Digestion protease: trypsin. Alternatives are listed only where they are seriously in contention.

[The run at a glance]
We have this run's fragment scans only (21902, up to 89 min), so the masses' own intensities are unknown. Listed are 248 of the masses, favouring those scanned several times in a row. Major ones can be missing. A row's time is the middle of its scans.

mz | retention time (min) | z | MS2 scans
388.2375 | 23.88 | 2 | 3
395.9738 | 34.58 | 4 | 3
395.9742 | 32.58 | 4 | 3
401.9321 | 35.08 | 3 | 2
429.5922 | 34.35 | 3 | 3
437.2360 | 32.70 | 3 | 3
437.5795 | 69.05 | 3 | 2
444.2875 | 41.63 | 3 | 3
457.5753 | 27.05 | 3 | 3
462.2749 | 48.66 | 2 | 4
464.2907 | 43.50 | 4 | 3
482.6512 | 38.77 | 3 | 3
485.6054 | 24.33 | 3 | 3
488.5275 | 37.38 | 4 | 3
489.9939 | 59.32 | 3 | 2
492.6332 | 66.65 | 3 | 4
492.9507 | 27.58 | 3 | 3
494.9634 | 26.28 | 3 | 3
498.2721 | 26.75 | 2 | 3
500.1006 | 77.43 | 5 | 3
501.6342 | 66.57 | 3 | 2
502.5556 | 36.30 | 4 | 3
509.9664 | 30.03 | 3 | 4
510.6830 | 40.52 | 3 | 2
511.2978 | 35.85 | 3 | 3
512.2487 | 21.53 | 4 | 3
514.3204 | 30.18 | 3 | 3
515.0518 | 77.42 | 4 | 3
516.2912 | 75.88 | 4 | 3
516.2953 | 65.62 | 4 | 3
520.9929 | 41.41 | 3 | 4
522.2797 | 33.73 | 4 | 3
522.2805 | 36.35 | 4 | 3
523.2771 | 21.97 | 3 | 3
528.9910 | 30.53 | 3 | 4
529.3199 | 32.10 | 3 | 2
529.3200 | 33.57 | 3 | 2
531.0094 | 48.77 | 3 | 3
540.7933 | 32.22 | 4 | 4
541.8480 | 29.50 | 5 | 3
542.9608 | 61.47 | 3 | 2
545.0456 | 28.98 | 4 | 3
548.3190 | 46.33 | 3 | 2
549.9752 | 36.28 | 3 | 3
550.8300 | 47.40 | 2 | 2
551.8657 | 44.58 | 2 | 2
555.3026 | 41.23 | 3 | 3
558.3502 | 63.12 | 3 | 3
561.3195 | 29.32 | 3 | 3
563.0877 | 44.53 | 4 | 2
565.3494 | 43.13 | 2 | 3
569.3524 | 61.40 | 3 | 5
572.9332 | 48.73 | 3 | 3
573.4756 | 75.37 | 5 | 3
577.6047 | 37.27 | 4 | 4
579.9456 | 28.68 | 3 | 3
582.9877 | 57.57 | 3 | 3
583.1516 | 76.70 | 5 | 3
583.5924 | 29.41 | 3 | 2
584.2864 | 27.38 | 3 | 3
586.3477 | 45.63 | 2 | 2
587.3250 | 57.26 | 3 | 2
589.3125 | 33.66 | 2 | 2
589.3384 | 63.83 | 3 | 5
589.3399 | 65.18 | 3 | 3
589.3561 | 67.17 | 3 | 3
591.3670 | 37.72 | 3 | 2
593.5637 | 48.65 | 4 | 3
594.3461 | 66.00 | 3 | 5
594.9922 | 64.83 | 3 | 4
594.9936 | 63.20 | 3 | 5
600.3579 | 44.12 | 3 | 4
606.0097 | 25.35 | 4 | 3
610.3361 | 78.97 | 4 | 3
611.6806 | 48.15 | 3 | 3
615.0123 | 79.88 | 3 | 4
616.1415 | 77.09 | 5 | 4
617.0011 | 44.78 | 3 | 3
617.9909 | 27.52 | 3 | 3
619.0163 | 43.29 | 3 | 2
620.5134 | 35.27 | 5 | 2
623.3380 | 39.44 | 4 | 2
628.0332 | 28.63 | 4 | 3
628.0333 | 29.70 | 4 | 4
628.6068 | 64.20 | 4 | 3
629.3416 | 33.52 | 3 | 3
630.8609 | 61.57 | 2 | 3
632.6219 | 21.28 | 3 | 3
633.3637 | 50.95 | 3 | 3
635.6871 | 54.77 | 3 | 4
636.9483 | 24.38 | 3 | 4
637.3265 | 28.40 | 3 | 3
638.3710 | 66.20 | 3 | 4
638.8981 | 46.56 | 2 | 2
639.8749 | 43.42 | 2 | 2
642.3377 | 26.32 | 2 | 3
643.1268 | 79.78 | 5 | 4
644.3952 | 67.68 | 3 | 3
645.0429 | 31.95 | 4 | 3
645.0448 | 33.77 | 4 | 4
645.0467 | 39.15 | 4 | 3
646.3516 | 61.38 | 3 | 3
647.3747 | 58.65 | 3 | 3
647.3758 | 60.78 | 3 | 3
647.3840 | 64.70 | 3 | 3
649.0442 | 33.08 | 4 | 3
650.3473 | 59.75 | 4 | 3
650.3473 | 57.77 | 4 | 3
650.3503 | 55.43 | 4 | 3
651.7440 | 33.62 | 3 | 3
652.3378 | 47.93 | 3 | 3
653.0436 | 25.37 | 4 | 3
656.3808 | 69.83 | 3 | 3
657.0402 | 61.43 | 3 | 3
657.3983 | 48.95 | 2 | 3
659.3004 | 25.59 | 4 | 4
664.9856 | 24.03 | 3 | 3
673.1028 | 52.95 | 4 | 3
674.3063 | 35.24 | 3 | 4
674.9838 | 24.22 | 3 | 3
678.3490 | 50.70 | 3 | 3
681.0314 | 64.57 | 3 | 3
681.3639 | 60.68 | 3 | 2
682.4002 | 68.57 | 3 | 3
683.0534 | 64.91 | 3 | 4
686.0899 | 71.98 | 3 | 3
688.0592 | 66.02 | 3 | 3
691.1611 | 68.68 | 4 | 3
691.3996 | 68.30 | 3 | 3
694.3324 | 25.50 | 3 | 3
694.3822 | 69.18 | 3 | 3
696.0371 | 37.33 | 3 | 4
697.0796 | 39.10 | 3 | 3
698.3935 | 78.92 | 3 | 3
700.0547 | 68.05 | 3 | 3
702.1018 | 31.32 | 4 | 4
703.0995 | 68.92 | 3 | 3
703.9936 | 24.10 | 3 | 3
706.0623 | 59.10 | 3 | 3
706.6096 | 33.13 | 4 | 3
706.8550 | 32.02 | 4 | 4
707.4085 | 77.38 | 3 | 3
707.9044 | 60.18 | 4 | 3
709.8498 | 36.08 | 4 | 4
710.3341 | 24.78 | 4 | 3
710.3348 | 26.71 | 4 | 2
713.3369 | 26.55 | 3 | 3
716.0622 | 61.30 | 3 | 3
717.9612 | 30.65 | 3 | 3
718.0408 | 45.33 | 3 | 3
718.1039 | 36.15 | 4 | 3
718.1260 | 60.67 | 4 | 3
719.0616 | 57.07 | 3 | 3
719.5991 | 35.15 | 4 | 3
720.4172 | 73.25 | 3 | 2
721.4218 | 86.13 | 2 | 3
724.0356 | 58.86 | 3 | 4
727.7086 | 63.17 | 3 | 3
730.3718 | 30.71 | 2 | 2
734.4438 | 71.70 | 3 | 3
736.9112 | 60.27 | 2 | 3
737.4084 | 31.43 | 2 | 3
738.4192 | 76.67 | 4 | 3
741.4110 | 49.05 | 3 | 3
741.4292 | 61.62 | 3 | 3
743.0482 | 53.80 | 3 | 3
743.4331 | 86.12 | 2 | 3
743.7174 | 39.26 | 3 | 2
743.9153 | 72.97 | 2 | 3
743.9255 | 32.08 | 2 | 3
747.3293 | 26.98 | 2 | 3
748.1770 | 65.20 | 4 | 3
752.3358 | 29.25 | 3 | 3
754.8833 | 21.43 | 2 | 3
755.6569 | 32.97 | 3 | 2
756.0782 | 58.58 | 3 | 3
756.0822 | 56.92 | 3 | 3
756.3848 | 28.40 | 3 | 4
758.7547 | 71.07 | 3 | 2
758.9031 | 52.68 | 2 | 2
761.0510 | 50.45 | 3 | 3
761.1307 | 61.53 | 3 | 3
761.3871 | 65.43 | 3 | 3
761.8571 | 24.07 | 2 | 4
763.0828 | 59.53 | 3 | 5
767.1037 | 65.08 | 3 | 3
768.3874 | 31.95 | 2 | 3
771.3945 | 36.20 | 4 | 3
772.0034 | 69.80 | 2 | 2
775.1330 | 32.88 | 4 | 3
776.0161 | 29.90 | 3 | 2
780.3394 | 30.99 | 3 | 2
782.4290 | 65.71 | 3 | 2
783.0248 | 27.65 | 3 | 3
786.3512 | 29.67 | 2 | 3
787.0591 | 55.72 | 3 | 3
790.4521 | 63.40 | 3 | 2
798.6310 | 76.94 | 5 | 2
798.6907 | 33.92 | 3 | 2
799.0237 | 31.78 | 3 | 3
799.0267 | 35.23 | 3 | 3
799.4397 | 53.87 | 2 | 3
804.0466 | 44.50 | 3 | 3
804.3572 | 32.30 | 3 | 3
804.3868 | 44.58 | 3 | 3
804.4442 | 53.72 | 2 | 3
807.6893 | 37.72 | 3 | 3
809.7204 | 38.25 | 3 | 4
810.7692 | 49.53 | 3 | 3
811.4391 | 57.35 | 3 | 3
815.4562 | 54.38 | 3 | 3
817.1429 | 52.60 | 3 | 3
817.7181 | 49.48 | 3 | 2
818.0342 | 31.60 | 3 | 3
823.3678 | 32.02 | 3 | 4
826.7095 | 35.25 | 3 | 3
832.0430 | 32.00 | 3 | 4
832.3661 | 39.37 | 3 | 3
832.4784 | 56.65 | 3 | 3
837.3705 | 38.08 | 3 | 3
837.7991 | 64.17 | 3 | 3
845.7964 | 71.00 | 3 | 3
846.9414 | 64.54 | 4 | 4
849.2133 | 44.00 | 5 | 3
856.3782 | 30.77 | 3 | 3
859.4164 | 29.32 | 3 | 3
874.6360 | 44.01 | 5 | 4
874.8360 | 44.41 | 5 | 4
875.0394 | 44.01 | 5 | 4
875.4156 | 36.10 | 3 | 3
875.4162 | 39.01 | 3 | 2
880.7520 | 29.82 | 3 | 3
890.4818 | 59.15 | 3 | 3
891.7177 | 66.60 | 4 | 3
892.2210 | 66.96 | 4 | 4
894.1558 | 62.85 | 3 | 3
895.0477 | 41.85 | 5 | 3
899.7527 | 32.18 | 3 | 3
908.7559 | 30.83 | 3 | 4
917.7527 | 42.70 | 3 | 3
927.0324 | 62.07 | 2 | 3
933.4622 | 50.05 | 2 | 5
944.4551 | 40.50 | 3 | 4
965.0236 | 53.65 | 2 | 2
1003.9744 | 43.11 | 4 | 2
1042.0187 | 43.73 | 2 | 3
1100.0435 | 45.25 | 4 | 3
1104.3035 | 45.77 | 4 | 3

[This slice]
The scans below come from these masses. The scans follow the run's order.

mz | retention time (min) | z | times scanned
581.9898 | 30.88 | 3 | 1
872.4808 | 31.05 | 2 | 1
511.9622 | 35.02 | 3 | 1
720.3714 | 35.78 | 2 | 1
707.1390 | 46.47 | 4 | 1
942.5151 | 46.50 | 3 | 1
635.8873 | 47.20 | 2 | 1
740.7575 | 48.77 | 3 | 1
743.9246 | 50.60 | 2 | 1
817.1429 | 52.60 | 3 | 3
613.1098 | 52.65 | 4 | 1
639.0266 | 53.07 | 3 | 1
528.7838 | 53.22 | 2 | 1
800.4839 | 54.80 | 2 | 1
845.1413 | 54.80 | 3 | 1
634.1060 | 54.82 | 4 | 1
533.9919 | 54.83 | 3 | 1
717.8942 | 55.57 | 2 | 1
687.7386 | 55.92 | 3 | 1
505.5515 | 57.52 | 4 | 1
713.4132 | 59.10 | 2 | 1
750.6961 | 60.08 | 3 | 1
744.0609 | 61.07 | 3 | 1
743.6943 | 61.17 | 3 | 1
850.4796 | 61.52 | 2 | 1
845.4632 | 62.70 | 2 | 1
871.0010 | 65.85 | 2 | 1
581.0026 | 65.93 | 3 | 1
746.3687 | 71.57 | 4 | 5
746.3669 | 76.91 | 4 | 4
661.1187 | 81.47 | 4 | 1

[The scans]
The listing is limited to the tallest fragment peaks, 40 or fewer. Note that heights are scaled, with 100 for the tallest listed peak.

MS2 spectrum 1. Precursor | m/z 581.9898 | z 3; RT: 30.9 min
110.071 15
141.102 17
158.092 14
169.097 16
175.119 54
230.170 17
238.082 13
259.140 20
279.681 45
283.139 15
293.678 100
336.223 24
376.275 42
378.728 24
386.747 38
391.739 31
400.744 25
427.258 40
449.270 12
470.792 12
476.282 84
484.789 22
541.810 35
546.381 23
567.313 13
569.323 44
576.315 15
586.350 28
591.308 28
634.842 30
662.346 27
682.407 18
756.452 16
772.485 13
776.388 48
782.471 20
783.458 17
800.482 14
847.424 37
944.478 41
Peaks accounted for: 175.119 (y1) | 476.282 (y4) | 591.308 (y5) | 662.346 (y6) | 776.388 (y7) | 847.424 (y8) | 944.478 (y9) | 586.350 (b3) | 293.678 (b3(2+)) | 800.482 (b5) | 400.744 (b5(2+)) | 449.270 (b6(2+)) | 484.789 (b7(2+)) | 541.810 (b8(2+)) | 634.842 (b10(2+)) | 158.092 (y1-NH3) | 259.140 (y2-NH3) | 569.323 (b3-NH3) | 682.407 (b4-NH3) | 782.471 (b5-H2O) | 783.458 (b5-NH3) | 391.739 (b5-H2O(2+)) | 772.485 (a5) | 576.315 (precursor-NH3(3+)) | 141.102 (int(PA-CO)) | 169.097 (int(PA)) | 283.139 (int(PAN)) | 230.170 (tag ion)
Sequence: [TMT6plex]-RAEITPANADTVTR (near certain, 99%)

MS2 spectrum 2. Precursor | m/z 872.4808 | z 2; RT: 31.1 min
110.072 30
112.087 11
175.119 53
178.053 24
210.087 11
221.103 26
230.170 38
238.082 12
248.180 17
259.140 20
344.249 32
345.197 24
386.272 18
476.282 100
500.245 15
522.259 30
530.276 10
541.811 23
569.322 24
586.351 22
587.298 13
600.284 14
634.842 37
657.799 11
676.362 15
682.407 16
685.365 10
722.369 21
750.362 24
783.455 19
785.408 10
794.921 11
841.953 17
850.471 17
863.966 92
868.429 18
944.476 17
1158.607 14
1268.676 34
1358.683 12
The same neutral mass as scan 1, at another charge and at about the same time. The peaks in common include scan 1's b3, b8(2+), b10(2+), y1, y4 and y9.
Peaks accounted for: 175.119 (y1) | 476.282 (y4) | 944.476 (y9) | 1158.607 (y11) | 1358.683 (y13) | 386.272 (b1) | 586.351 (b3) | 541.811 (b8(2+)) | 1268.676 (b10) | 634.842 (b10(2+)) | 685.365 (b11(2+)) | 259.140 (y2-NH3) | 569.322 (b3-NH3) | 682.407 (b4-NH3) | 783.455 (b5-NH3) | 676.362 (b11-H2O(2+)) | 863.966 (precursor-NH3(2+)) | 112.087 (imm R-NH3) | 230.170 (tag ion)
Sequence: [TMT6plex]-RAEITPANADTVTR (near certain, 99%)

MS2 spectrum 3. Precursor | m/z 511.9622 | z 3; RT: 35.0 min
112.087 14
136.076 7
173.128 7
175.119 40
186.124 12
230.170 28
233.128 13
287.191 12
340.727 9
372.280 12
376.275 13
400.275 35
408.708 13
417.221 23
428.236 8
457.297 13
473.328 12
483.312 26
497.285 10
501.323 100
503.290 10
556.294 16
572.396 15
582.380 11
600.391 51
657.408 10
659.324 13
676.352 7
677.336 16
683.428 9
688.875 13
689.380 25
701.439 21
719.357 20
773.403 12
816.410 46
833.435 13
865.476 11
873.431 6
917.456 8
Peaks accounted for: 175.119 (y1) | 833.435 (y6) | 417.221 (y6(2+)) | 287.191 (b1) | 400.275 (b2) | 501.323 (b3) | 600.391 (b4) | 701.439 (b5) | 428.236 (y3-NH3) | 556.294 (y4-NH3) | 719.357 (y5-NH3) | 816.410 (y6-NH3) | 408.708 (y6-NH3(2+)) | 917.456 (y7-NH3) | 483.312 (b3-H2O) | 582.380 (b4-H2O) | 683.428 (b5-H2O) | 372.280 (a2) | 473.328 (a3) | 572.396 (a4) | 659.324 (int(PYQNR)) | 112.087 (imm R-NH3) | 136.076 (imm Y) | 230.170 (tag ion)
Sequence: [TMT6plex]-GLTVTPYQNRR (near certain, 99%)

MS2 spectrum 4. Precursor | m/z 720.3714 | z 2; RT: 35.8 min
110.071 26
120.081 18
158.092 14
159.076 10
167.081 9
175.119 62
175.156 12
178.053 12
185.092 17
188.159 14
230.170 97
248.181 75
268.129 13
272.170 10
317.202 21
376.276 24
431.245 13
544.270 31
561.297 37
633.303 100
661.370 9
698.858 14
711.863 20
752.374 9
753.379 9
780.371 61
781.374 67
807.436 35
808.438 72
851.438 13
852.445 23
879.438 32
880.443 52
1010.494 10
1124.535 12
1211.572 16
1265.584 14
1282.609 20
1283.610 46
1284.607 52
Peaks accounted for: 175.119 (y1) | 561.297 (y5) | 807.436 (y7) | 317.202 (b1) | 431.245 (b2) | 633.303 (b4) | 780.371 (b5) | 879.438 (b6) | 158.092 (y1-NH3) | 544.270 (y5-NH3) | 752.374 (a5) | 711.863 (precursor-NH3(2+)) | 120.081 (imm F) | 230.170 (tag ion)
Sequence: [TMT6plex]-SNSDFVPSTTR (near certain, 99%)

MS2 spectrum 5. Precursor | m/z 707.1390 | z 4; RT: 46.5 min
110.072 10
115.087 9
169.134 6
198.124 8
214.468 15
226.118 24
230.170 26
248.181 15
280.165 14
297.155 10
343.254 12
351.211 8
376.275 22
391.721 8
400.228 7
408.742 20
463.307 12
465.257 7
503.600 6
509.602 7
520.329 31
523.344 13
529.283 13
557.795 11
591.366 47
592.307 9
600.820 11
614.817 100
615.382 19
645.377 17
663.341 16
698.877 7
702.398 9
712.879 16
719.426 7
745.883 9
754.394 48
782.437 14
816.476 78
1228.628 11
Peaks accounted for: 376.275 (y1) | 463.307 (y2) | 520.329 (y3) | 591.366 (y4) | 719.426 (y5) | 816.476 (y6) | 408.742 (y6(2+)) | 645.377 (b4) | 782.437 (b5) | 391.721 (b5(2+)) | 465.257 (b6(2+)) | 529.283 (b7(2+)) | 557.795 (b8(2+)) | 1228.628 (b9) | 614.817 (b9(2+)) | 663.341 (b10(2+)) | 712.879 (b11(2+)) | 702.398 (y5-NH3) | 351.211 (y5-H2O(2+)) | 400.228 (y6-NH3(2+)) | 754.394 (b12-H2O(2+)) | 198.124 (int(PQ-CO)) | 226.118 (int(PQ)) | 297.155 (int(PQA)) | 110.072 (imm H) | 230.170 (tag ion)
Sequence: [TMT6plex]-SQTVHFQGNPVTVANSIPQAGSK[TMT6plex] (near certain, 99%)

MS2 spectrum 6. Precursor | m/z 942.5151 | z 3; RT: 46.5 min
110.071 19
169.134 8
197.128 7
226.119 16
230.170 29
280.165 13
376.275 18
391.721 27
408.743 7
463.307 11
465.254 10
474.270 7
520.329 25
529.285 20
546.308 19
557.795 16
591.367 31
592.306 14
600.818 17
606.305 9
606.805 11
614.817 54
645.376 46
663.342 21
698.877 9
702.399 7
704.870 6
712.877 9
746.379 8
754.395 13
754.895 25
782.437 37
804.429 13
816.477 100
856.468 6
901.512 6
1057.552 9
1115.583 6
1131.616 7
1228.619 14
Same neutral mass as scan 5, in a different charge state and at about the same time. Recurring here: that scan's b10(2+), b11(2+), y1, y2, y3, y4, y6 and y6(2+).
Peaks accounted for: 376.275 (y1) | 463.307 (y2) | 520.329 (y3) | 591.367 (y4) | 816.477 (y6) | 408.743 (y6(2+)) | 546.308 (b3) | 645.376 (b4) | 782.437 (b5) | 391.721 (b5(2+)) | 465.254 (b6(2+)) | 1057.552 (b7) | 529.285 (b7(2+)) | 557.795 (b8(2+)) | 1228.619 (b9) | 614.817 (b9(2+)) | 663.342 (b10(2+)) | 712.877 (b11(2+)) | 702.399 (y5-NH3) | 1131.616 (y20-H2O(2+)) | 606.305 (b9-NH3(2+)) | 754.395 (b12-H2O(2+)) | 804.429 (b13-NH3(2+)) | 169.134 (int(PV-CO)) | 197.128 (int(PV)) | 226.119 (int(PQ)) | 110.071 (imm H) | 230.170 (tag ion) | 606.805 (b9-NH3(2+) isotope)
Sequence: [TMT6plex]-SQTVHFQGNPVTVANSIPQAGSK[TMT6plex] (near certain, 99%)

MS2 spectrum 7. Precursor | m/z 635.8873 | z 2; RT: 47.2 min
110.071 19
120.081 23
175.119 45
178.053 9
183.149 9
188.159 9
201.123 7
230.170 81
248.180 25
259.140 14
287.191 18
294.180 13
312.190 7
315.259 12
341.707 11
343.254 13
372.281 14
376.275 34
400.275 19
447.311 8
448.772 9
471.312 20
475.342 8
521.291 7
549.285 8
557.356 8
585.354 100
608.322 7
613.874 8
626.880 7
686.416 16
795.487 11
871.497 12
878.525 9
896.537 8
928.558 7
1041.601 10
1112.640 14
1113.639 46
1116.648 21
Peaks accounted for: 175.119 (y1) | 686.416 (y6) | 871.497 (y8) | 287.191 (b1) | 400.275 (b2) | 471.312 (b3) | 585.354 (b4) | 795.487 (b6) | 896.537 (b7) | 259.140 (y2-NH3) | 878.525 (b7-H2O) | 372.281 (a2) | 557.356 (a4) | 626.880 (precursor-H2O(2+)) | 201.123 (int(TV)) | 294.180 (int(PLT-H2O)) | 312.190 (int(PLT)) | 230.170 (tag ion)
Sequence: [TMT6plex]-GLANPLTVTR (near certain, 99%)

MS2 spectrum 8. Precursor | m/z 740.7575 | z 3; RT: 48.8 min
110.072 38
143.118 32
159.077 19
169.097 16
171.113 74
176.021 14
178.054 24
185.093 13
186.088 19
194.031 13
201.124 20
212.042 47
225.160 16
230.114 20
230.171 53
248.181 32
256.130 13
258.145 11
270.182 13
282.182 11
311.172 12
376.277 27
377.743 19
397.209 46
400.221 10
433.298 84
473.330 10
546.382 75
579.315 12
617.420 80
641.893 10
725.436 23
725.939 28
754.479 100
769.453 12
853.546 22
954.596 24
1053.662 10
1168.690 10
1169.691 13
Peaks accounted for: 376.277 (y1) | 433.298 (y2) | 546.382 (y3) | 617.420 (y4) | 754.479 (y5) | 377.743 (y5(2+)) | 853.546 (y6) | 954.596 (y7) | 1053.662 (y8) | 1168.690 (y9) | 725.436 (y12(2+)) | 171.113 (b2) | 270.182 (b3) | 143.118 (a2) | 159.077 (int(TG)) | 169.097 (int(PA)) | 185.093 (int(SP)) | 186.088 (int(GQ)) | 201.124 (int(VT)) | 230.114 (int(TGA)) | 256.130 (int(SPA)) | 258.145 (int(VTG)) | 282.182 (int(PAL)) | 397.209 (int(PALD)) | 110.072 (imm H) | 230.171 (tag ion) | 725.939 (y12(2+) isotope) | 1169.691 (y9 isotope)
Sequence: VAVTGAGQSPALDVTVHAIGK[TMT6plex] (near certain, 99%)

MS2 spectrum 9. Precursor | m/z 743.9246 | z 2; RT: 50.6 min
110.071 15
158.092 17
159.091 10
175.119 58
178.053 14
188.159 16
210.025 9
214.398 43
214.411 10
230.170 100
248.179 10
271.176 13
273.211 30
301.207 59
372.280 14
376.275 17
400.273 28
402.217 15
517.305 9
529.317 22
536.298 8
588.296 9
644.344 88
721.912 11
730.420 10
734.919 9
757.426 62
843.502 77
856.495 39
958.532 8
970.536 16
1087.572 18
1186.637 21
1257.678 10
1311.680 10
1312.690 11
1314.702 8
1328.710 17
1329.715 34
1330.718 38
Peaks accounted for: 175.119 (y1) | 517.305 (y4) | 730.420 (y6) | 843.502 (y7) | 958.532 (y8) | 1087.572 (y9) | 1186.637 (y10) | 301.207 (b1) | 400.273 (b2) | 529.317 (b3) | 644.344 (b4) | 757.426 (b5) | 856.495 (b6) | 970.536 (b7) | 158.092 (y1-NH3) | 271.176 (y2-NH3) | 273.211 (a1) | 372.280 (a2) | 734.919 (precursor-H2O(2+)) | 230.170 (tag ion)
Sequence: [TMT6plex]-AVEDLVNTQIR (near certain, 99%)

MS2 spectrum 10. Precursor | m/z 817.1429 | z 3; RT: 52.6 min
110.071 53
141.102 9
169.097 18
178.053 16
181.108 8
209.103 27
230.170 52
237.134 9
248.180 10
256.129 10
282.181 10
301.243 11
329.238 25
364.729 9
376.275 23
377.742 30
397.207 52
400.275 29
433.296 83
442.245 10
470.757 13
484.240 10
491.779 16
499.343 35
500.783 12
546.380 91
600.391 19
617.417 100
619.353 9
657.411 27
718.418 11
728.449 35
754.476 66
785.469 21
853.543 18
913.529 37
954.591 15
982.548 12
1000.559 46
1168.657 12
Against scan 8, the neutral mass is about 229.16 Da heavier. Shared peaks include scan 8's y1, y2, y3, y4, y5, y5(2+), y6 and y7. Shifted by that mass: scan 8's b2 to 400.275, b3 to 499.343.
Peaks accounted for: 376.275 (y1) | 433.296 (y2) | 546.380 (y3) | 617.417 (y4) | 754.476 (y5) | 377.742 (y5(2+)) | 853.543 (y6) | 954.591 (y7) | 329.238 (b1) | 400.275 (b2) | 499.343 (b3) | 600.391 (b4) | 657.411 (b5) | 728.449 (b6) | 785.469 (b7) | 913.529 (b8) | 1000.559 (b9) | 1168.657 (b11) | 982.548 (b9-H2O) | 301.243 (a1) | 141.102 (int(PA-CO)) | 169.097 (int(PA)) | 181.108 (int(HA-CO)) | 209.103 (int(HA)) | 237.134 (int(VH)) | 256.129 (int(SPA)) | 282.181 (int(PAL)) | 397.207 (int(PALD)) | 110.071 (imm H) | 230.170 (tag ion)
Sequence: [TMT6plex]-VAVTGAGQSPALDVTVHAIGK[TMT6plex] (near certain, 99%)

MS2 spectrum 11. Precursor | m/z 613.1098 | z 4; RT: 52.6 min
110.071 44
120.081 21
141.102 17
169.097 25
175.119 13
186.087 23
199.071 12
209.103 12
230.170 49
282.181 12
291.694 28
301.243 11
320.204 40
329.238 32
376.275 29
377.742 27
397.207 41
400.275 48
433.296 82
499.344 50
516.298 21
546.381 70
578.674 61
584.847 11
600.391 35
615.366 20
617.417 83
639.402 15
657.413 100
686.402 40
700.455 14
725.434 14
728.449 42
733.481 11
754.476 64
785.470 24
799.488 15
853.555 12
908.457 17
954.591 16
Same neutral mass as scan 10, in a different charge state and at about the same time. Recurring here: scan 10's b7, y1, y2, y3, y4, y5, y5(2+) and y7.
Peaks accounted for: 376.275 (y1) | 433.296 (y2) | 546.381 (y3) | 617.417 (y4) | 754.476 (y5) | 377.742 (y5(2+)) | 954.591 (y7) | 584.847 (y9(2+)) | 725.434 (y12(2+)) | 329.238 (b1) | 400.275 (b2) | 499.344 (b3) | 600.391 (b4) | 657.413 (b5) | 728.449 (b6) | 785.470 (b7) | 639.402 (b5-H2O) | 301.243 (a1) | 700.455 (a6) | 141.102 (int(PA-CO)) | 169.097 (int(PA)) | 186.087 (int(GQ)) | 209.103 (int(HA)) | 282.181 (int(PAL)) | 397.207 (int(PALD)) | 110.071 (imm H) | 230.170 (tag ion)
Sequence: [TMT6plex]-VAVTGAGQSPALDVTVHAIGK[TMT6plex] (near certain, 99%)

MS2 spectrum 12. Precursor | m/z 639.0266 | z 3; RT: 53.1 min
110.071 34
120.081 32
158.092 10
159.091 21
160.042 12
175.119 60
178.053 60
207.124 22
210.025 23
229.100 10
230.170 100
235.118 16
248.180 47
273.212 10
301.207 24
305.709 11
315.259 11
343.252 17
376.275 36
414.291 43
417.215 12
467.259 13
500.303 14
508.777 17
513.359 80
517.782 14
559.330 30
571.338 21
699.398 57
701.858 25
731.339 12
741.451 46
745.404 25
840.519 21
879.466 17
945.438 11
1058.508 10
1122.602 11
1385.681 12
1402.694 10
Peaks accounted for: 175.119 (y1) | 417.215 (y7(2+)) | 701.858 (y12(2+)) | 301.207 (b1) | 414.291 (b2) | 513.359 (b3) | 741.451 (b5) | 840.519 (b6) | 158.092 (y1-NH3) | 945.438 (y8-NH3) | 1385.681 (y12-NH3) | 273.212 (a1) | 230.170 (tag ion)
Sequence: [TMT6plex]-ALVPMVIEQTSRGER (near certain, 99%)

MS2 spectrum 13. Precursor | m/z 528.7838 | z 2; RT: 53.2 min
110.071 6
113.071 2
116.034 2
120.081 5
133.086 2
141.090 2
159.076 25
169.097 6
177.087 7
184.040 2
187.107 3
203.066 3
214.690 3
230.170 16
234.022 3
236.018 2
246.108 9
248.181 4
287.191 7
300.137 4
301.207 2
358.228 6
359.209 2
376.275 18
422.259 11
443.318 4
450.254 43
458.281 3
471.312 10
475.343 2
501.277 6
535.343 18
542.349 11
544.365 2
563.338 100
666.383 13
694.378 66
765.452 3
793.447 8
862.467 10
Peaks accounted for: 177.087 (y2) | 287.191 (b1) | 450.254 (b2) | 563.338 (b3) | 694.378 (b4) | 793.447 (b5) | 159.076 (y2-H2O) | 246.108 (y3-H2O) | 862.467 (b6-H2O) | 422.259 (a2) | 535.343 (a3) | 666.383 (a4) | 765.452 (a5) | 169.097 (int(VS-H2O)) | 187.107 (int(VS)) | 230.170 (tag ion)
Sequence: [TMT6plex]-GYLMVSAS (near certain, 99%)

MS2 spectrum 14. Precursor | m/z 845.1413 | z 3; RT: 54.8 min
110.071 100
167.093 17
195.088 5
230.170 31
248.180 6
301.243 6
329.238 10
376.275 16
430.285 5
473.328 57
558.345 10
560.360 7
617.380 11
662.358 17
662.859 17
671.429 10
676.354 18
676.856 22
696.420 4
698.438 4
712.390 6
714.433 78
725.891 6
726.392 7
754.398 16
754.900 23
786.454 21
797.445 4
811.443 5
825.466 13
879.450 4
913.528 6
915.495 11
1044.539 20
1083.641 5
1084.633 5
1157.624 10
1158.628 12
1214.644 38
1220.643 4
Peaks accounted for: 376.275 (y1) | 473.328 (y2) | 560.360 (y3) | 617.380 (y4) | 714.433 (y5) | 913.528 (y7) | 1083.641 (y9) | 329.238 (b1) | 430.285 (b2) | 558.345 (b3) | 671.429 (b4) | 786.454 (b5) | 915.495 (b6) | 1044.539 (b7) | 1157.624 (b8) | 1214.644 (b9) | 676.354 (b10(2+)) | 725.891 (b11(2+)) | 754.398 (b12(2+)) | 696.420 (y5-H2O) | 825.466 (y6-NH3) | 301.243 (a1) | 167.093 (int(GH-CO)) | 195.088 (int(GH)) | 110.071 (imm H) | 230.170 (tag ion) | 676.856 (b10(2+) isotope) | 726.392 (b11(2+) isotope) | 754.900 (b12(2+) isotope) | 1158.628 (b8 isotope)
Sequence: [TMT6plex]-VTQLDEELGHVGLAQPGSPK[TMT6plex] (near certain, 99%)

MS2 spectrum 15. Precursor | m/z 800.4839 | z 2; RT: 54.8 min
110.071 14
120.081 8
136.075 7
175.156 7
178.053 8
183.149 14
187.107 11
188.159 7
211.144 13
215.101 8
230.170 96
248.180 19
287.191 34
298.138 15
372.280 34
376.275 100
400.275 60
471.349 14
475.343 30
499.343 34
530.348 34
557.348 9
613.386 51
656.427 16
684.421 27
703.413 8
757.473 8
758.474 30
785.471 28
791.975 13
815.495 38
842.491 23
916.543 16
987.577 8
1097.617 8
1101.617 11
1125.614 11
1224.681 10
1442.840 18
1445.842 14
Peaks accounted for: 376.275 (y1) | 475.343 (y2) | 758.474 (y4) | 815.495 (y5) | 916.543 (y6) | 987.577 (y7) | 1101.617 (y8) | 287.191 (b1) | 400.275 (b2) | 499.343 (b3) | 613.386 (b4) | 684.421 (b5) | 785.471 (b6) | 842.491 (b7) | 1125.614 (b9) | 1224.681 (b10) | 372.280 (a2) | 471.349 (a3) | 656.427 (a5) | 757.473 (a6) | 791.975 (precursor-NH3(2+)) | 230.170 (tag ion)
Sequence: [TMT6plex]-GLVNATGPWVK[TMT6plex] (near certain, 99%)

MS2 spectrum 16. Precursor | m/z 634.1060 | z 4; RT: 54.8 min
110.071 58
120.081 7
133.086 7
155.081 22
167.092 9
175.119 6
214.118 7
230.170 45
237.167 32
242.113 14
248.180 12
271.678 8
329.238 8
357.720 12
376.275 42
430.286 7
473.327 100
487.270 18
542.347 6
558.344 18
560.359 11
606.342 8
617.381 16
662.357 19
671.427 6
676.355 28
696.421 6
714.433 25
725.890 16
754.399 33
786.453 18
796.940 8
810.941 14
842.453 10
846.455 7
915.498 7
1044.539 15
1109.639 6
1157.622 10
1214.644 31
The same neutral mass as scan 14, in a different charge state and at about the same time. Recurring here: scan 14's b10(2+), b11(2+), b12(2+), y1, y2, y3, y4 and y5.
Peaks accounted for: 376.275 (y1) | 473.327 (y2) | 237.167 (y2(2+)) | 560.359 (y3) | 617.381 (y4) | 714.433 (y5) | 357.720 (y5(2+)) | 329.238 (b1) | 430.286 (b2) | 558.344 (b3) | 671.427 (b4) | 786.453 (b5) | 915.498 (b6) | 1044.539 (b7) | 1157.622 (b8) | 1214.644 (b9) | 676.355 (b10(2+)) | 725.890 (b11(2+)) | 754.399 (b12(2+)) | 810.941 (b13(2+)) | 846.455 (b14(2+)) | 542.347 (y3-H2O) | 271.678 (y3-H2O(2+)) | 696.421 (y5-H2O) | 155.081 (int(PG)) | 242.113 (int(PGS)) | 110.071 (imm H) | 230.170 (tag ion)
Sequence: [TMT6plex]-VTQLDEELGHVGLAQPGSPK[TMT6plex] (near certain, 99%)

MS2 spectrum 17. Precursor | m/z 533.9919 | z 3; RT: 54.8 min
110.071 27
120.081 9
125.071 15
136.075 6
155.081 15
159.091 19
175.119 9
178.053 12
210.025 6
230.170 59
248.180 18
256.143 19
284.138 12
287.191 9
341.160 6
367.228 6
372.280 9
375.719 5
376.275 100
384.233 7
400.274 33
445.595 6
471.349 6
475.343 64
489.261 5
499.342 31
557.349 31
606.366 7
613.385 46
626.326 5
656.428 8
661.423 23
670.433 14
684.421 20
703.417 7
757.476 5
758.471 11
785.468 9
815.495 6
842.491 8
The same neutral mass as scan 15, at another charge and at about the same time. Recurring here: scan 15's b4, b5, b6, b7, y1, y2, y4 and y5.
Peaks accounted for: 376.275 (y1) | 475.343 (y2) | 661.423 (y3) | 758.471 (y4) | 815.495 (y5) | 287.191 (b1) | 400.274 (b2) | 499.342 (b3) | 613.385 (b4) | 684.421 (b5) | 785.468 (b6) | 842.491 (b7) | 372.280 (a2) | 471.349 (a3) | 656.428 (a5) | 757.476 (a6) | 155.081 (int(GP)) | 256.143 (int(PW-CO)) | 284.138 (int(PW)) | 341.160 (int(GPW)) | 159.091 (imm W) | 230.170 (tag ion)
Sequence: [TMT6plex]-GLVNATGPWVK[TMT6plex] (near certain, 99%)

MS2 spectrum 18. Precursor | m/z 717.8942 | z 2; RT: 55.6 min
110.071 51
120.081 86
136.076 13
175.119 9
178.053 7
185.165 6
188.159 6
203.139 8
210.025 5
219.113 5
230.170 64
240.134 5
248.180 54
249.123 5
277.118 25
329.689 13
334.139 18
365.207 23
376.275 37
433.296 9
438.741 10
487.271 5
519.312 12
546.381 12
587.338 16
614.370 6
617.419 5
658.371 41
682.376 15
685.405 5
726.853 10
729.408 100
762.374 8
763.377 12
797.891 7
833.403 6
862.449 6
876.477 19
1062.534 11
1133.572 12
Peaks accounted for: 203.139 (y2) | 587.338 (b4) | 658.371 (b5) | 729.408 (b6) | 876.477 (b7) | 1062.534 (b9) | 1133.572 (b10) | 334.139 (int(FEG)) | 120.081 (imm F) | 230.170 (tag ion)
Sequence: [TMT6plex]-TQGAAAFEGAVIA (near certain, 99%)

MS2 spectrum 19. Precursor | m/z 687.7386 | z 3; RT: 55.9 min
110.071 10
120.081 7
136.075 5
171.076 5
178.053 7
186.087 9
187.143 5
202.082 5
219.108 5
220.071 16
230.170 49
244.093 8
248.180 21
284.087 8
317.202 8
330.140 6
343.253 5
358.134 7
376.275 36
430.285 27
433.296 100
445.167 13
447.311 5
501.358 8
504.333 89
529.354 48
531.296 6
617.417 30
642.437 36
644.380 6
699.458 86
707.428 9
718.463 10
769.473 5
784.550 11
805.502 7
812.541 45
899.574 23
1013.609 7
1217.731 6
Peaks accounted for: 376.275 (y1) | 433.296 (y2) | 504.333 (y3) | 617.417 (y4) | 718.463 (y5) | 805.502 (y6) | 317.202 (b1) | 430.285 (b2) | 529.354 (b3) | 642.437 (b4) | 699.458 (b5) | 812.541 (b6) | 899.574 (b7) | 1013.609 (b9) | 501.358 (a3) | 784.550 (a6) | 186.087 (int(GQ)) | 202.082 (int(SGG)) | 244.093 (int(QD)) | 330.140 (int(SGGQ)) | 358.134 (int(GGQD)) | 230.170 (tag ion)
Sequence: [TMT6plex]-SLVLGISGGQDSTLAGK[TMT6plex] (near certain, 99%)

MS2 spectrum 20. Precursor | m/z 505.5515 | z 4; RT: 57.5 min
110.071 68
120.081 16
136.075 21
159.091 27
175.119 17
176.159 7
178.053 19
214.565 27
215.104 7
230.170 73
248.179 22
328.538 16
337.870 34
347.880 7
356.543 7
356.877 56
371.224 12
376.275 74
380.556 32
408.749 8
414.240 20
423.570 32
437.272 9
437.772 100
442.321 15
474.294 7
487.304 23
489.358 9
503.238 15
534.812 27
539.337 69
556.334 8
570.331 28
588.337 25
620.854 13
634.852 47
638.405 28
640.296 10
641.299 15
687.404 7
Peaks accounted for: 376.275 (y1) | 539.337 (y2) | 638.405 (y3) | 437.772 (b4(2+)) | 337.870 (b5(3+)) | 534.812 (b6(2+)) | 356.877 (b6(3+)) | 570.331 (b7(2+)) | 380.556 (b7(3+)) | 634.852 (b8(2+)) | 423.570 (b8(3+)) | 110.071 (imm H) | 136.075 (imm Y) | 230.170 (tag ion)
Sequence: [TMT6plex]-AK[TMT6plex]TDHGAEIVYK[TMT6plex] (near certain, 99%)

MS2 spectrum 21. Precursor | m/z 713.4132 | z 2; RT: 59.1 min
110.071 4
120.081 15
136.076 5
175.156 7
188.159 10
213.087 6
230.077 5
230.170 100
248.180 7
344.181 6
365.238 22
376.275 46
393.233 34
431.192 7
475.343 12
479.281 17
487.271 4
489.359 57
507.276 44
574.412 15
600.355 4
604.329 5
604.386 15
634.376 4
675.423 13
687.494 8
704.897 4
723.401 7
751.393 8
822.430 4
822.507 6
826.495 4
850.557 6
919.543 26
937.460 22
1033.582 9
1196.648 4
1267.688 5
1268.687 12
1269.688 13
Peaks accounted for: 376.275 (y1) | 489.359 (y2) | 604.386 (y3) | 675.423 (y4) | 919.543 (y6) | 1033.582 (y7) | 393.233 (b1) | 507.276 (b2) | 604.329 (b3) | 751.393 (b4) | 822.430 (b5) | 937.460 (b6) | 365.238 (a1) | 479.281 (a2) | 723.401 (a4) | 704.897 (precursor-NH3(2+)) | 431.192 (int(PFAD)) | 120.081 (imm F) | 136.076 (imm Y) | 230.170 (tag ion)
Sequence: [TMT6plex]-YNPFADLK[TMT6plex] (near certain, 99%)

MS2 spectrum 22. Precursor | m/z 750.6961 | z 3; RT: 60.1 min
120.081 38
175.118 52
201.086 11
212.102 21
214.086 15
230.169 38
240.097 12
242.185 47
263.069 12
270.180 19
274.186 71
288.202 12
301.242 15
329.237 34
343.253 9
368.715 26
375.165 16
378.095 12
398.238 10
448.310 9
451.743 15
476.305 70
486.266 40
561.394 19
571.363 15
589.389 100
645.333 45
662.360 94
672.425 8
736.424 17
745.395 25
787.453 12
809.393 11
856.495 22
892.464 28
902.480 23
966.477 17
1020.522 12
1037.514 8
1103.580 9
Peaks accounted for: 175.118 (y1) | 288.202 (y2) | 662.360 (y5) | 809.393 (y6) | 329.237 (b1) | 476.305 (b2) | 589.389 (b3) | 736.424 (b4) | 966.477 (b6) | 1037.514 (b7) | 645.333 (y5-NH3) | 745.395 (y6-CH4SO) | 892.464 (y7-CH4SO) | 1020.522 (y8-CH4SO) | 672.425 (b4-CH4SO) | 787.453 (b5-CH4SO) | 902.480 (b6-CH4SO) | 301.242 (a1) | 448.310 (a2) | 561.394 (a3) | 201.086 (int(AE)) | 212.102 (int(PN)) | 263.069 (int(M[Oxidation]D)) | 375.165 (int(PNY)) | 378.095 (int(M[Oxidation]DD)) | 120.081 (imm F) | 230.169 (tag ion)
Sequence: [TMT6plex]-VFIM[Oxidation]DDAEQFM[Oxidation]PNYLR (near certain, 99%)

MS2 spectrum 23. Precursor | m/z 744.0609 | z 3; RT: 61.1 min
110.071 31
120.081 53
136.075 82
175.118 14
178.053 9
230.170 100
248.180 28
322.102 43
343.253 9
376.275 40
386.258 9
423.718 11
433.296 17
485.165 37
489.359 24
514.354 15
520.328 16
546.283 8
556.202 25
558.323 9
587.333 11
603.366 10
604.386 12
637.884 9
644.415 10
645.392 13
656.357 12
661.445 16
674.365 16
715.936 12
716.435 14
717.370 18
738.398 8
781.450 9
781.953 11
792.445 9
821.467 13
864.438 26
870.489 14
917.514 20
Peaks accounted for: 175.118 (y1) | 587.333 (b4) | 674.365 (b5) | 870.489 (b7) | 656.357 (b5-H2O) | 110.071 (imm H) | 120.081 (imm F) | 230.170 (tag ion)
Sequence: [TMT6plex]-VSGNSPVIFDVTHALQC[Carbamidomethyl]R with an M+1 precursor (toss-up, 60%)

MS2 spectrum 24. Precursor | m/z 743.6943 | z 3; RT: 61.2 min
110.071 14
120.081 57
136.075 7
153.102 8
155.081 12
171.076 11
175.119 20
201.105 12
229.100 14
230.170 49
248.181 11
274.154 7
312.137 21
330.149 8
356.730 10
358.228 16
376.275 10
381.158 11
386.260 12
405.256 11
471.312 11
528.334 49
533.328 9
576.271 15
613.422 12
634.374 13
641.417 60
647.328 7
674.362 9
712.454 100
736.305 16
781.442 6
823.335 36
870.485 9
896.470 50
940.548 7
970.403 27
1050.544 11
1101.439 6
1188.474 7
Peaks accounted for: 175.119 (y1) | 576.271 (y5) | 736.305 (y6) | 823.335 (y7) | 970.403 (y8) | 1101.439 (y9) | 1188.474 (y10) | 358.228 (b1) | 471.312 (b2) | 528.334 (b3) | 641.417 (b4) | 712.454 (b5) | 940.548 (b7) | 613.422 (a4) | 201.105 (int(PM-CO)) | 229.100 (int(PM)) | 312.137 (int(PMT-H2O)) | 330.149 (int(PMT)) | 120.081 (imm F) | 230.170 (tag ion)
Sequence: [TMT6plex]-QLGIAPMTSMFSC[Carbamidomethyl]GTNER (near certain, 99%)

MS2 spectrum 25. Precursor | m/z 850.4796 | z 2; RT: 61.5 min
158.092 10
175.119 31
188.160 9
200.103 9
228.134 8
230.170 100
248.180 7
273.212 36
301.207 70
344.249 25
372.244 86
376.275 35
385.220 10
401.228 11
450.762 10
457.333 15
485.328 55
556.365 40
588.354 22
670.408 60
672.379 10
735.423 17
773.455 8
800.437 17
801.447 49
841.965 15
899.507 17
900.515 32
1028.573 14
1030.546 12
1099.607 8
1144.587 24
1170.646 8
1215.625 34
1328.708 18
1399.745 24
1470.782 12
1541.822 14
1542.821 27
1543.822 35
Peaks accounted for: 175.119 (y1) | 672.379 (y6) | 800.437 (y7) | 899.507 (y8) | 1030.546 (y9) | 1144.587 (y10) | 1215.625 (y11) | 1328.708 (y12) | 1399.745 (y13) | 301.207 (b1) | 372.244 (b2) | 485.328 (b3) | 556.365 (b4) | 670.408 (b5) | 801.447 (b6) | 900.515 (b7) | 1028.573 (b8) | 1099.607 (b9) | 1170.646 (b10) | 158.092 (y1-NH3) | 385.220 (y3-NH3) | 273.212 (a1) | 344.249 (a2) | 457.333 (a3) | 773.455 (a6) | 841.965 (precursor-NH3(2+)) | 200.103 (int(QA)) | 228.134 (int(VQ)) | 230.170 (tag ion)
Sequence: [TMT6plex]-AALANMVQAAQNLR (near certain, 99%)

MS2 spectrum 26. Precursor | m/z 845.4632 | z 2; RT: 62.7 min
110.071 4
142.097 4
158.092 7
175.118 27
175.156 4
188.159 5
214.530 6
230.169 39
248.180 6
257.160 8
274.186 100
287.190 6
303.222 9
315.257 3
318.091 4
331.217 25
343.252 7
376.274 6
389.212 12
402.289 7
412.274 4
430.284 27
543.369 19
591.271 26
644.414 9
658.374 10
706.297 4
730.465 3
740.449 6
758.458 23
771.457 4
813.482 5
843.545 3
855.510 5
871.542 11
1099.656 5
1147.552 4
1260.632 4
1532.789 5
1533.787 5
Peaks accounted for: 175.118 (y1) | 274.186 (y2) | 389.212 (y3) | 591.271 (y5) | 706.297 (y6) | 1147.552 (y10) | 1260.632 (y11) | 331.217 (b1) | 430.284 (b2) | 543.369 (b3) | 644.414 (b4) | 758.458 (b5) | 871.542 (b6) | 1099.656 (b8) | 158.092 (y1-NH3) | 257.160 (y2-NH3) | 412.274 (b2-H2O) | 740.449 (b5-H2O) | 303.222 (a1) | 402.289 (a2) | 730.465 (a5) | 843.545 (a6) | 318.091 (int(DSD)) | 230.169 (tag ion)
Sequence: [TMT6plex]-TVLTNLLDSDDVR (near certain, 99%)

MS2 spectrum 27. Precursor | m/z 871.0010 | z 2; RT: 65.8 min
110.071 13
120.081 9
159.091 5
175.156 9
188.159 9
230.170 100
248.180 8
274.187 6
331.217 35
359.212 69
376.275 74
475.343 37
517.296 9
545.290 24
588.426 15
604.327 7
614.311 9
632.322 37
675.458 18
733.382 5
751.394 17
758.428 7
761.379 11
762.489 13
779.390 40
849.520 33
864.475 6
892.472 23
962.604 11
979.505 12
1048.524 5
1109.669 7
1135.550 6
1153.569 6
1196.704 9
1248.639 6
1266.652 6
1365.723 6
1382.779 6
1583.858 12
Peaks accounted for: 376.275 (y1) | 475.343 (y2) | 588.426 (y3) | 675.458 (y4) | 762.489 (y5) | 849.520 (y6) | 962.604 (y7) | 1109.669 (y8) | 1196.704 (y9) | 1382.779 (y10) | 359.212 (b1) | 545.290 (b2) | 632.322 (b3) | 779.390 (b4) | 892.472 (b5) | 979.505 (b6) | 1153.569 (b8) | 1266.652 (b9) | 1365.723 (b10) | 614.311 (b3-H2O) | 761.379 (b4-H2O) | 1048.524 (b7-H2O) | 1135.550 (b8-H2O) | 1248.639 (b9-H2O) | 331.217 (a1) | 517.296 (a2) | 604.327 (a3) | 751.394 (a4) | 864.475 (a5) | 120.081 (imm F) | 159.091 (imm W) | 230.170 (tag ion)
Sequence: [TMT6plex]-EWSFISSSLVK[TMT6plex] (near certain, 99%)

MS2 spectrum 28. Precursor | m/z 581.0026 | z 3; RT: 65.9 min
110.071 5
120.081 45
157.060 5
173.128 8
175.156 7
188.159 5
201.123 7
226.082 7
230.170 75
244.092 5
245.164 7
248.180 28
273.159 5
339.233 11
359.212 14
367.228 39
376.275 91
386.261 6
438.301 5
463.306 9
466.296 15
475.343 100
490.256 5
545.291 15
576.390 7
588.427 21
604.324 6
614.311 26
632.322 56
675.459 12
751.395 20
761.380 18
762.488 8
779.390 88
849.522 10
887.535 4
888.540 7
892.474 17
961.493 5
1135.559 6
Same neutral mass as scan 27, at another charge and at about the same time. Recurring here: that scan's b4, b5, y1, y2, y3, y4, y5 and y6.
Peaks accounted for: 376.275 (y1) | 475.343 (y2) | 588.427 (y3) | 675.459 (y4) | 762.488 (y5) | 849.522 (y6) | 359.212 (b1) | 545.291 (b2) | 632.322 (b3) | 779.390 (b4) | 892.474 (b5) | 614.311 (b3-H2O) | 761.380 (b4-H2O) | 961.493 (b6-H2O) | 1135.559 (b8-H2O) | 604.324 (a3) | 751.395 (a4) | 173.128 (int(IS-CO)) | 201.123 (int(IS)) | 120.081 (imm F) | 230.170 (tag ion)
Sequence: [TMT6plex]-EWSFISSSLVK[TMT6plex] (near certain, 99%)

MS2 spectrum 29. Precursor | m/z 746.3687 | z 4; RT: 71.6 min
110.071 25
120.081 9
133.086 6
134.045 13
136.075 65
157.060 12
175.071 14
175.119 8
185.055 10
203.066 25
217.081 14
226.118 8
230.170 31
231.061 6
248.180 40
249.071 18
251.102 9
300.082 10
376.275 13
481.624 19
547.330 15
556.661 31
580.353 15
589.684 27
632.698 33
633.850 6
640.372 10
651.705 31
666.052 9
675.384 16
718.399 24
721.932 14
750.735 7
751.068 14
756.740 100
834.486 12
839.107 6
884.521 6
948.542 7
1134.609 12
Peaks accounted for: 134.045 (y1) | 249.071 (y2) | 884.521 (b5) | 721.932 (b9(2+)) | 481.624 (b9(3+)) | 834.486 (b11(2+)) | 556.661 (b11(3+)) | 589.684 (b12(3+)) | 948.542 (b13(2+)) | 632.698 (b13(3+)) | 651.705 (b14(3+)) | 675.384 (b15(3+)) | 718.399 (b16(3+)) | 1134.609 (b17(2+)) | 756.740 (b17(3+)) | 231.061 (y2-H2O) | 175.071 (int(DS-CO)) | 185.055 (int(DS-H2O)) | 203.066 (int(DS)) | 217.081 (int(TD)) | 226.118 (int(PQ)) | 110.071 (imm H) | 120.081 (imm F) | 136.075 (imm Y) | 230.170 (tag ion)
Sequence: [TMT6plex]-RFHTLSGGK[TMT6plex]PQVEGAEDYTDSDD (near certain, 99%)

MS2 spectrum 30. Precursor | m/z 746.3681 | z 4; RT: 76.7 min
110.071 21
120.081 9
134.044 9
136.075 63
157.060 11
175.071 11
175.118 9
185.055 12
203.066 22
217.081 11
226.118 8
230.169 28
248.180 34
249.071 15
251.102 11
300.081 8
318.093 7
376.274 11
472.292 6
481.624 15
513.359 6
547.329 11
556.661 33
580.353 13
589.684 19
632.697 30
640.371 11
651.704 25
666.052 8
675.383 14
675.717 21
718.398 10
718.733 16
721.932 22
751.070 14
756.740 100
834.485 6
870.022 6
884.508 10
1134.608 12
The same precursor as scan 29, but 5 min later. Shared peaks include scan 29's b13(3+), b14(3+), b15(3+), b16(3+), b17(2+), b17(3+), y1 and y2.
Peaks accounted for: 134.044 (y1) | 249.071 (y2) | 721.932 (b9(2+)) | 481.624 (b9(3+)) | 834.485 (b11(2+)) | 556.661 (b11(3+)) | 589.684 (b12(3+)) | 632.697 (b13(3+)) | 651.704 (b14(3+)) | 675.383 (b15(3+)) | 718.398 (b16(3+)) | 1134.608 (b17(2+)) | 756.740 (b17(3+)) | 318.093 (y3-H2O) | 175.071 (int(DS-CO)) | 185.055 (int(DS-H2O)) | 203.066 (int(DS)) | 217.081 (int(TD)) | 226.118 (int(PQ)) | 110.071 (imm H) | 120.081 (imm F) | 136.075 (imm Y) | 230.169 (tag ion) | 675.717 (b15(3+) isotope) | 718.733 (b16(3+) isotope)
Sequence: [TMT6plex]-RFHTLSGGK[TMT6plex]PQVEGAEDYTDSDD (very likely, 90%)

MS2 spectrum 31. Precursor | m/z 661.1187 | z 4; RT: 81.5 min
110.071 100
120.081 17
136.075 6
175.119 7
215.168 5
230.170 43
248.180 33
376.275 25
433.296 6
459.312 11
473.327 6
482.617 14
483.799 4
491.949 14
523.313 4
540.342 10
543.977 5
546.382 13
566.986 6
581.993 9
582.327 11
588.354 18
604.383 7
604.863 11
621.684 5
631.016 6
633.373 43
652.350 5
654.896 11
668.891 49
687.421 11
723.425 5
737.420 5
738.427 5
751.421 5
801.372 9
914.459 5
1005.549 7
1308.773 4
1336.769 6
Peaks accounted for: 376.275 (y1) | 523.313 (y2) | 652.350 (y3) | 751.421 (y4) | 483.799 (b7(2+)) | 540.342 (b8(2+)) | 604.863 (b9(2+)) | 633.373 (b10(2+)) | 1336.769 (b11) | 668.891 (b11(2+)) | 737.420 (b12(2+)) | 491.949 (b12(3+)) | 543.977 (b14(3+)) | 581.993 (b15(3+)) | 631.016 (b16(3+)) | 459.312 (y2-CH4SO) | 588.354 (y3-CH4SO) | 687.421 (y4-CH4SO) | 1005.549 (y7-CH4SO) | 1308.773 (a11) | 110.071 (imm H) | 120.081 (imm F) | 230.170 (tag ion) | 582.327 (b15(3+) isotope)
Sequence: [TMT6plex]-LRPGAELLEGAHVGNFVEM[Oxidation]K[TMT6plex] (near certain, 99%)

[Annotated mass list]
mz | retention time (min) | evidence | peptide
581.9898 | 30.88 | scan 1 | [TMT6plex]-RAEITPANADTVTR
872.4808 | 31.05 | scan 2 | [TMT6plex]-RAEITPANADTVTR
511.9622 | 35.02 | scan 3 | [TMT6plex]-GLTVTPYQNRR
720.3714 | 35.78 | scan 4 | [TMT6plex]-SNSDFVPSTTR
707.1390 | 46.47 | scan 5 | [TMT6plex]-SQTVHFQGNPVTVANSIPQAGSK[TMT6plex]
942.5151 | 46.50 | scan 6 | [TMT6plex]-SQTVHFQGNPVTVANSIPQAGSK[TMT6plex]
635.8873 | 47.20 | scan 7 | [TMT6plex]-GLANPLTVTR
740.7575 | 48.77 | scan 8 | VAVTGAGQSPALDVTVHAIGK[TMT6plex]
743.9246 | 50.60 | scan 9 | [TMT6plex]-AVEDLVNTQIR
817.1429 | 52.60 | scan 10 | [TMT6plex]-VAVTGAGQSPALDVTVHAIGK[TMT6plex]
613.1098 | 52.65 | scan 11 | [TMT6plex]-VAVTGAGQSPALDVTVHAIGK[TMT6plex]
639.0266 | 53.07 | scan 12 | [TMT6plex]-ALVPMVIEQTSRGER
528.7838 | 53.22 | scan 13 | [TMT6plex]-GYLMVSAS
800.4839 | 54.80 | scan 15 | [TMT6plex]-GLVNATGPWVK[TMT6plex]
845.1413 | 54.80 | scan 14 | [TMT6plex]-VTQLDEELGHVGLAQPGSPK[TMT6plex]
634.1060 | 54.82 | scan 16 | [TMT6plex]-VTQLDEELGHVGLAQPGSPK[TMT6plex]
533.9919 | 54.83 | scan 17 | [TMT6plex]-GLVNATGPWVK[TMT6plex]
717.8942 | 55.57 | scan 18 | [TMT6plex]-TQGAAAFEGAVIA
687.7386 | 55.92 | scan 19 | [TMT6plex]-SLVLGISGGQDSTLAGK[TMT6plex]
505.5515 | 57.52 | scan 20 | [TMT6plex]-AK[TMT6plex]TDHGAEIVYK[TMT6plex]
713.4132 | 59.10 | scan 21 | [TMT6plex]-YNPFADLK[TMT6plex]
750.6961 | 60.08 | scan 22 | [TMT6plex]-VFIM[Oxidation]DDAEQFM[Oxidation]PNYLR
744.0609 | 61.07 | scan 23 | [TMT6plex]-VSGNSPVIFDVTHALQC[Carbamidomethyl]R with an M+1 precursor (uncertain)
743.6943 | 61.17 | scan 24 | [TMT6plex]-QLGIAPMTSMFSC[Carbamidomethyl]GTNER
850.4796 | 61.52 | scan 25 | [TMT6plex]-AALANMVQAAQNLR
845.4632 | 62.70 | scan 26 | [TMT6plex]-TVLTNLLDSDDVR
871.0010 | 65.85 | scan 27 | [TMT6plex]-EWSFISSSLVK[TMT6plex]
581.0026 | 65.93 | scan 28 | [TMT6plex]-EWSFISSSLVK[TMT6plex]
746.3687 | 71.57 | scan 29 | [TMT6plex]-RFHTLSGGK[TMT6plex]PQVEGAEDYTDSDD
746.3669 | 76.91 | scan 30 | [TMT6plex]-RFHTLSGGK[TMT6plex]PQVEGAEDYTDSDD
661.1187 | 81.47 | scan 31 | [TMT6plex]-LRPGAELLEGAHVGNFVEM[Oxidation]K[TMT6plex]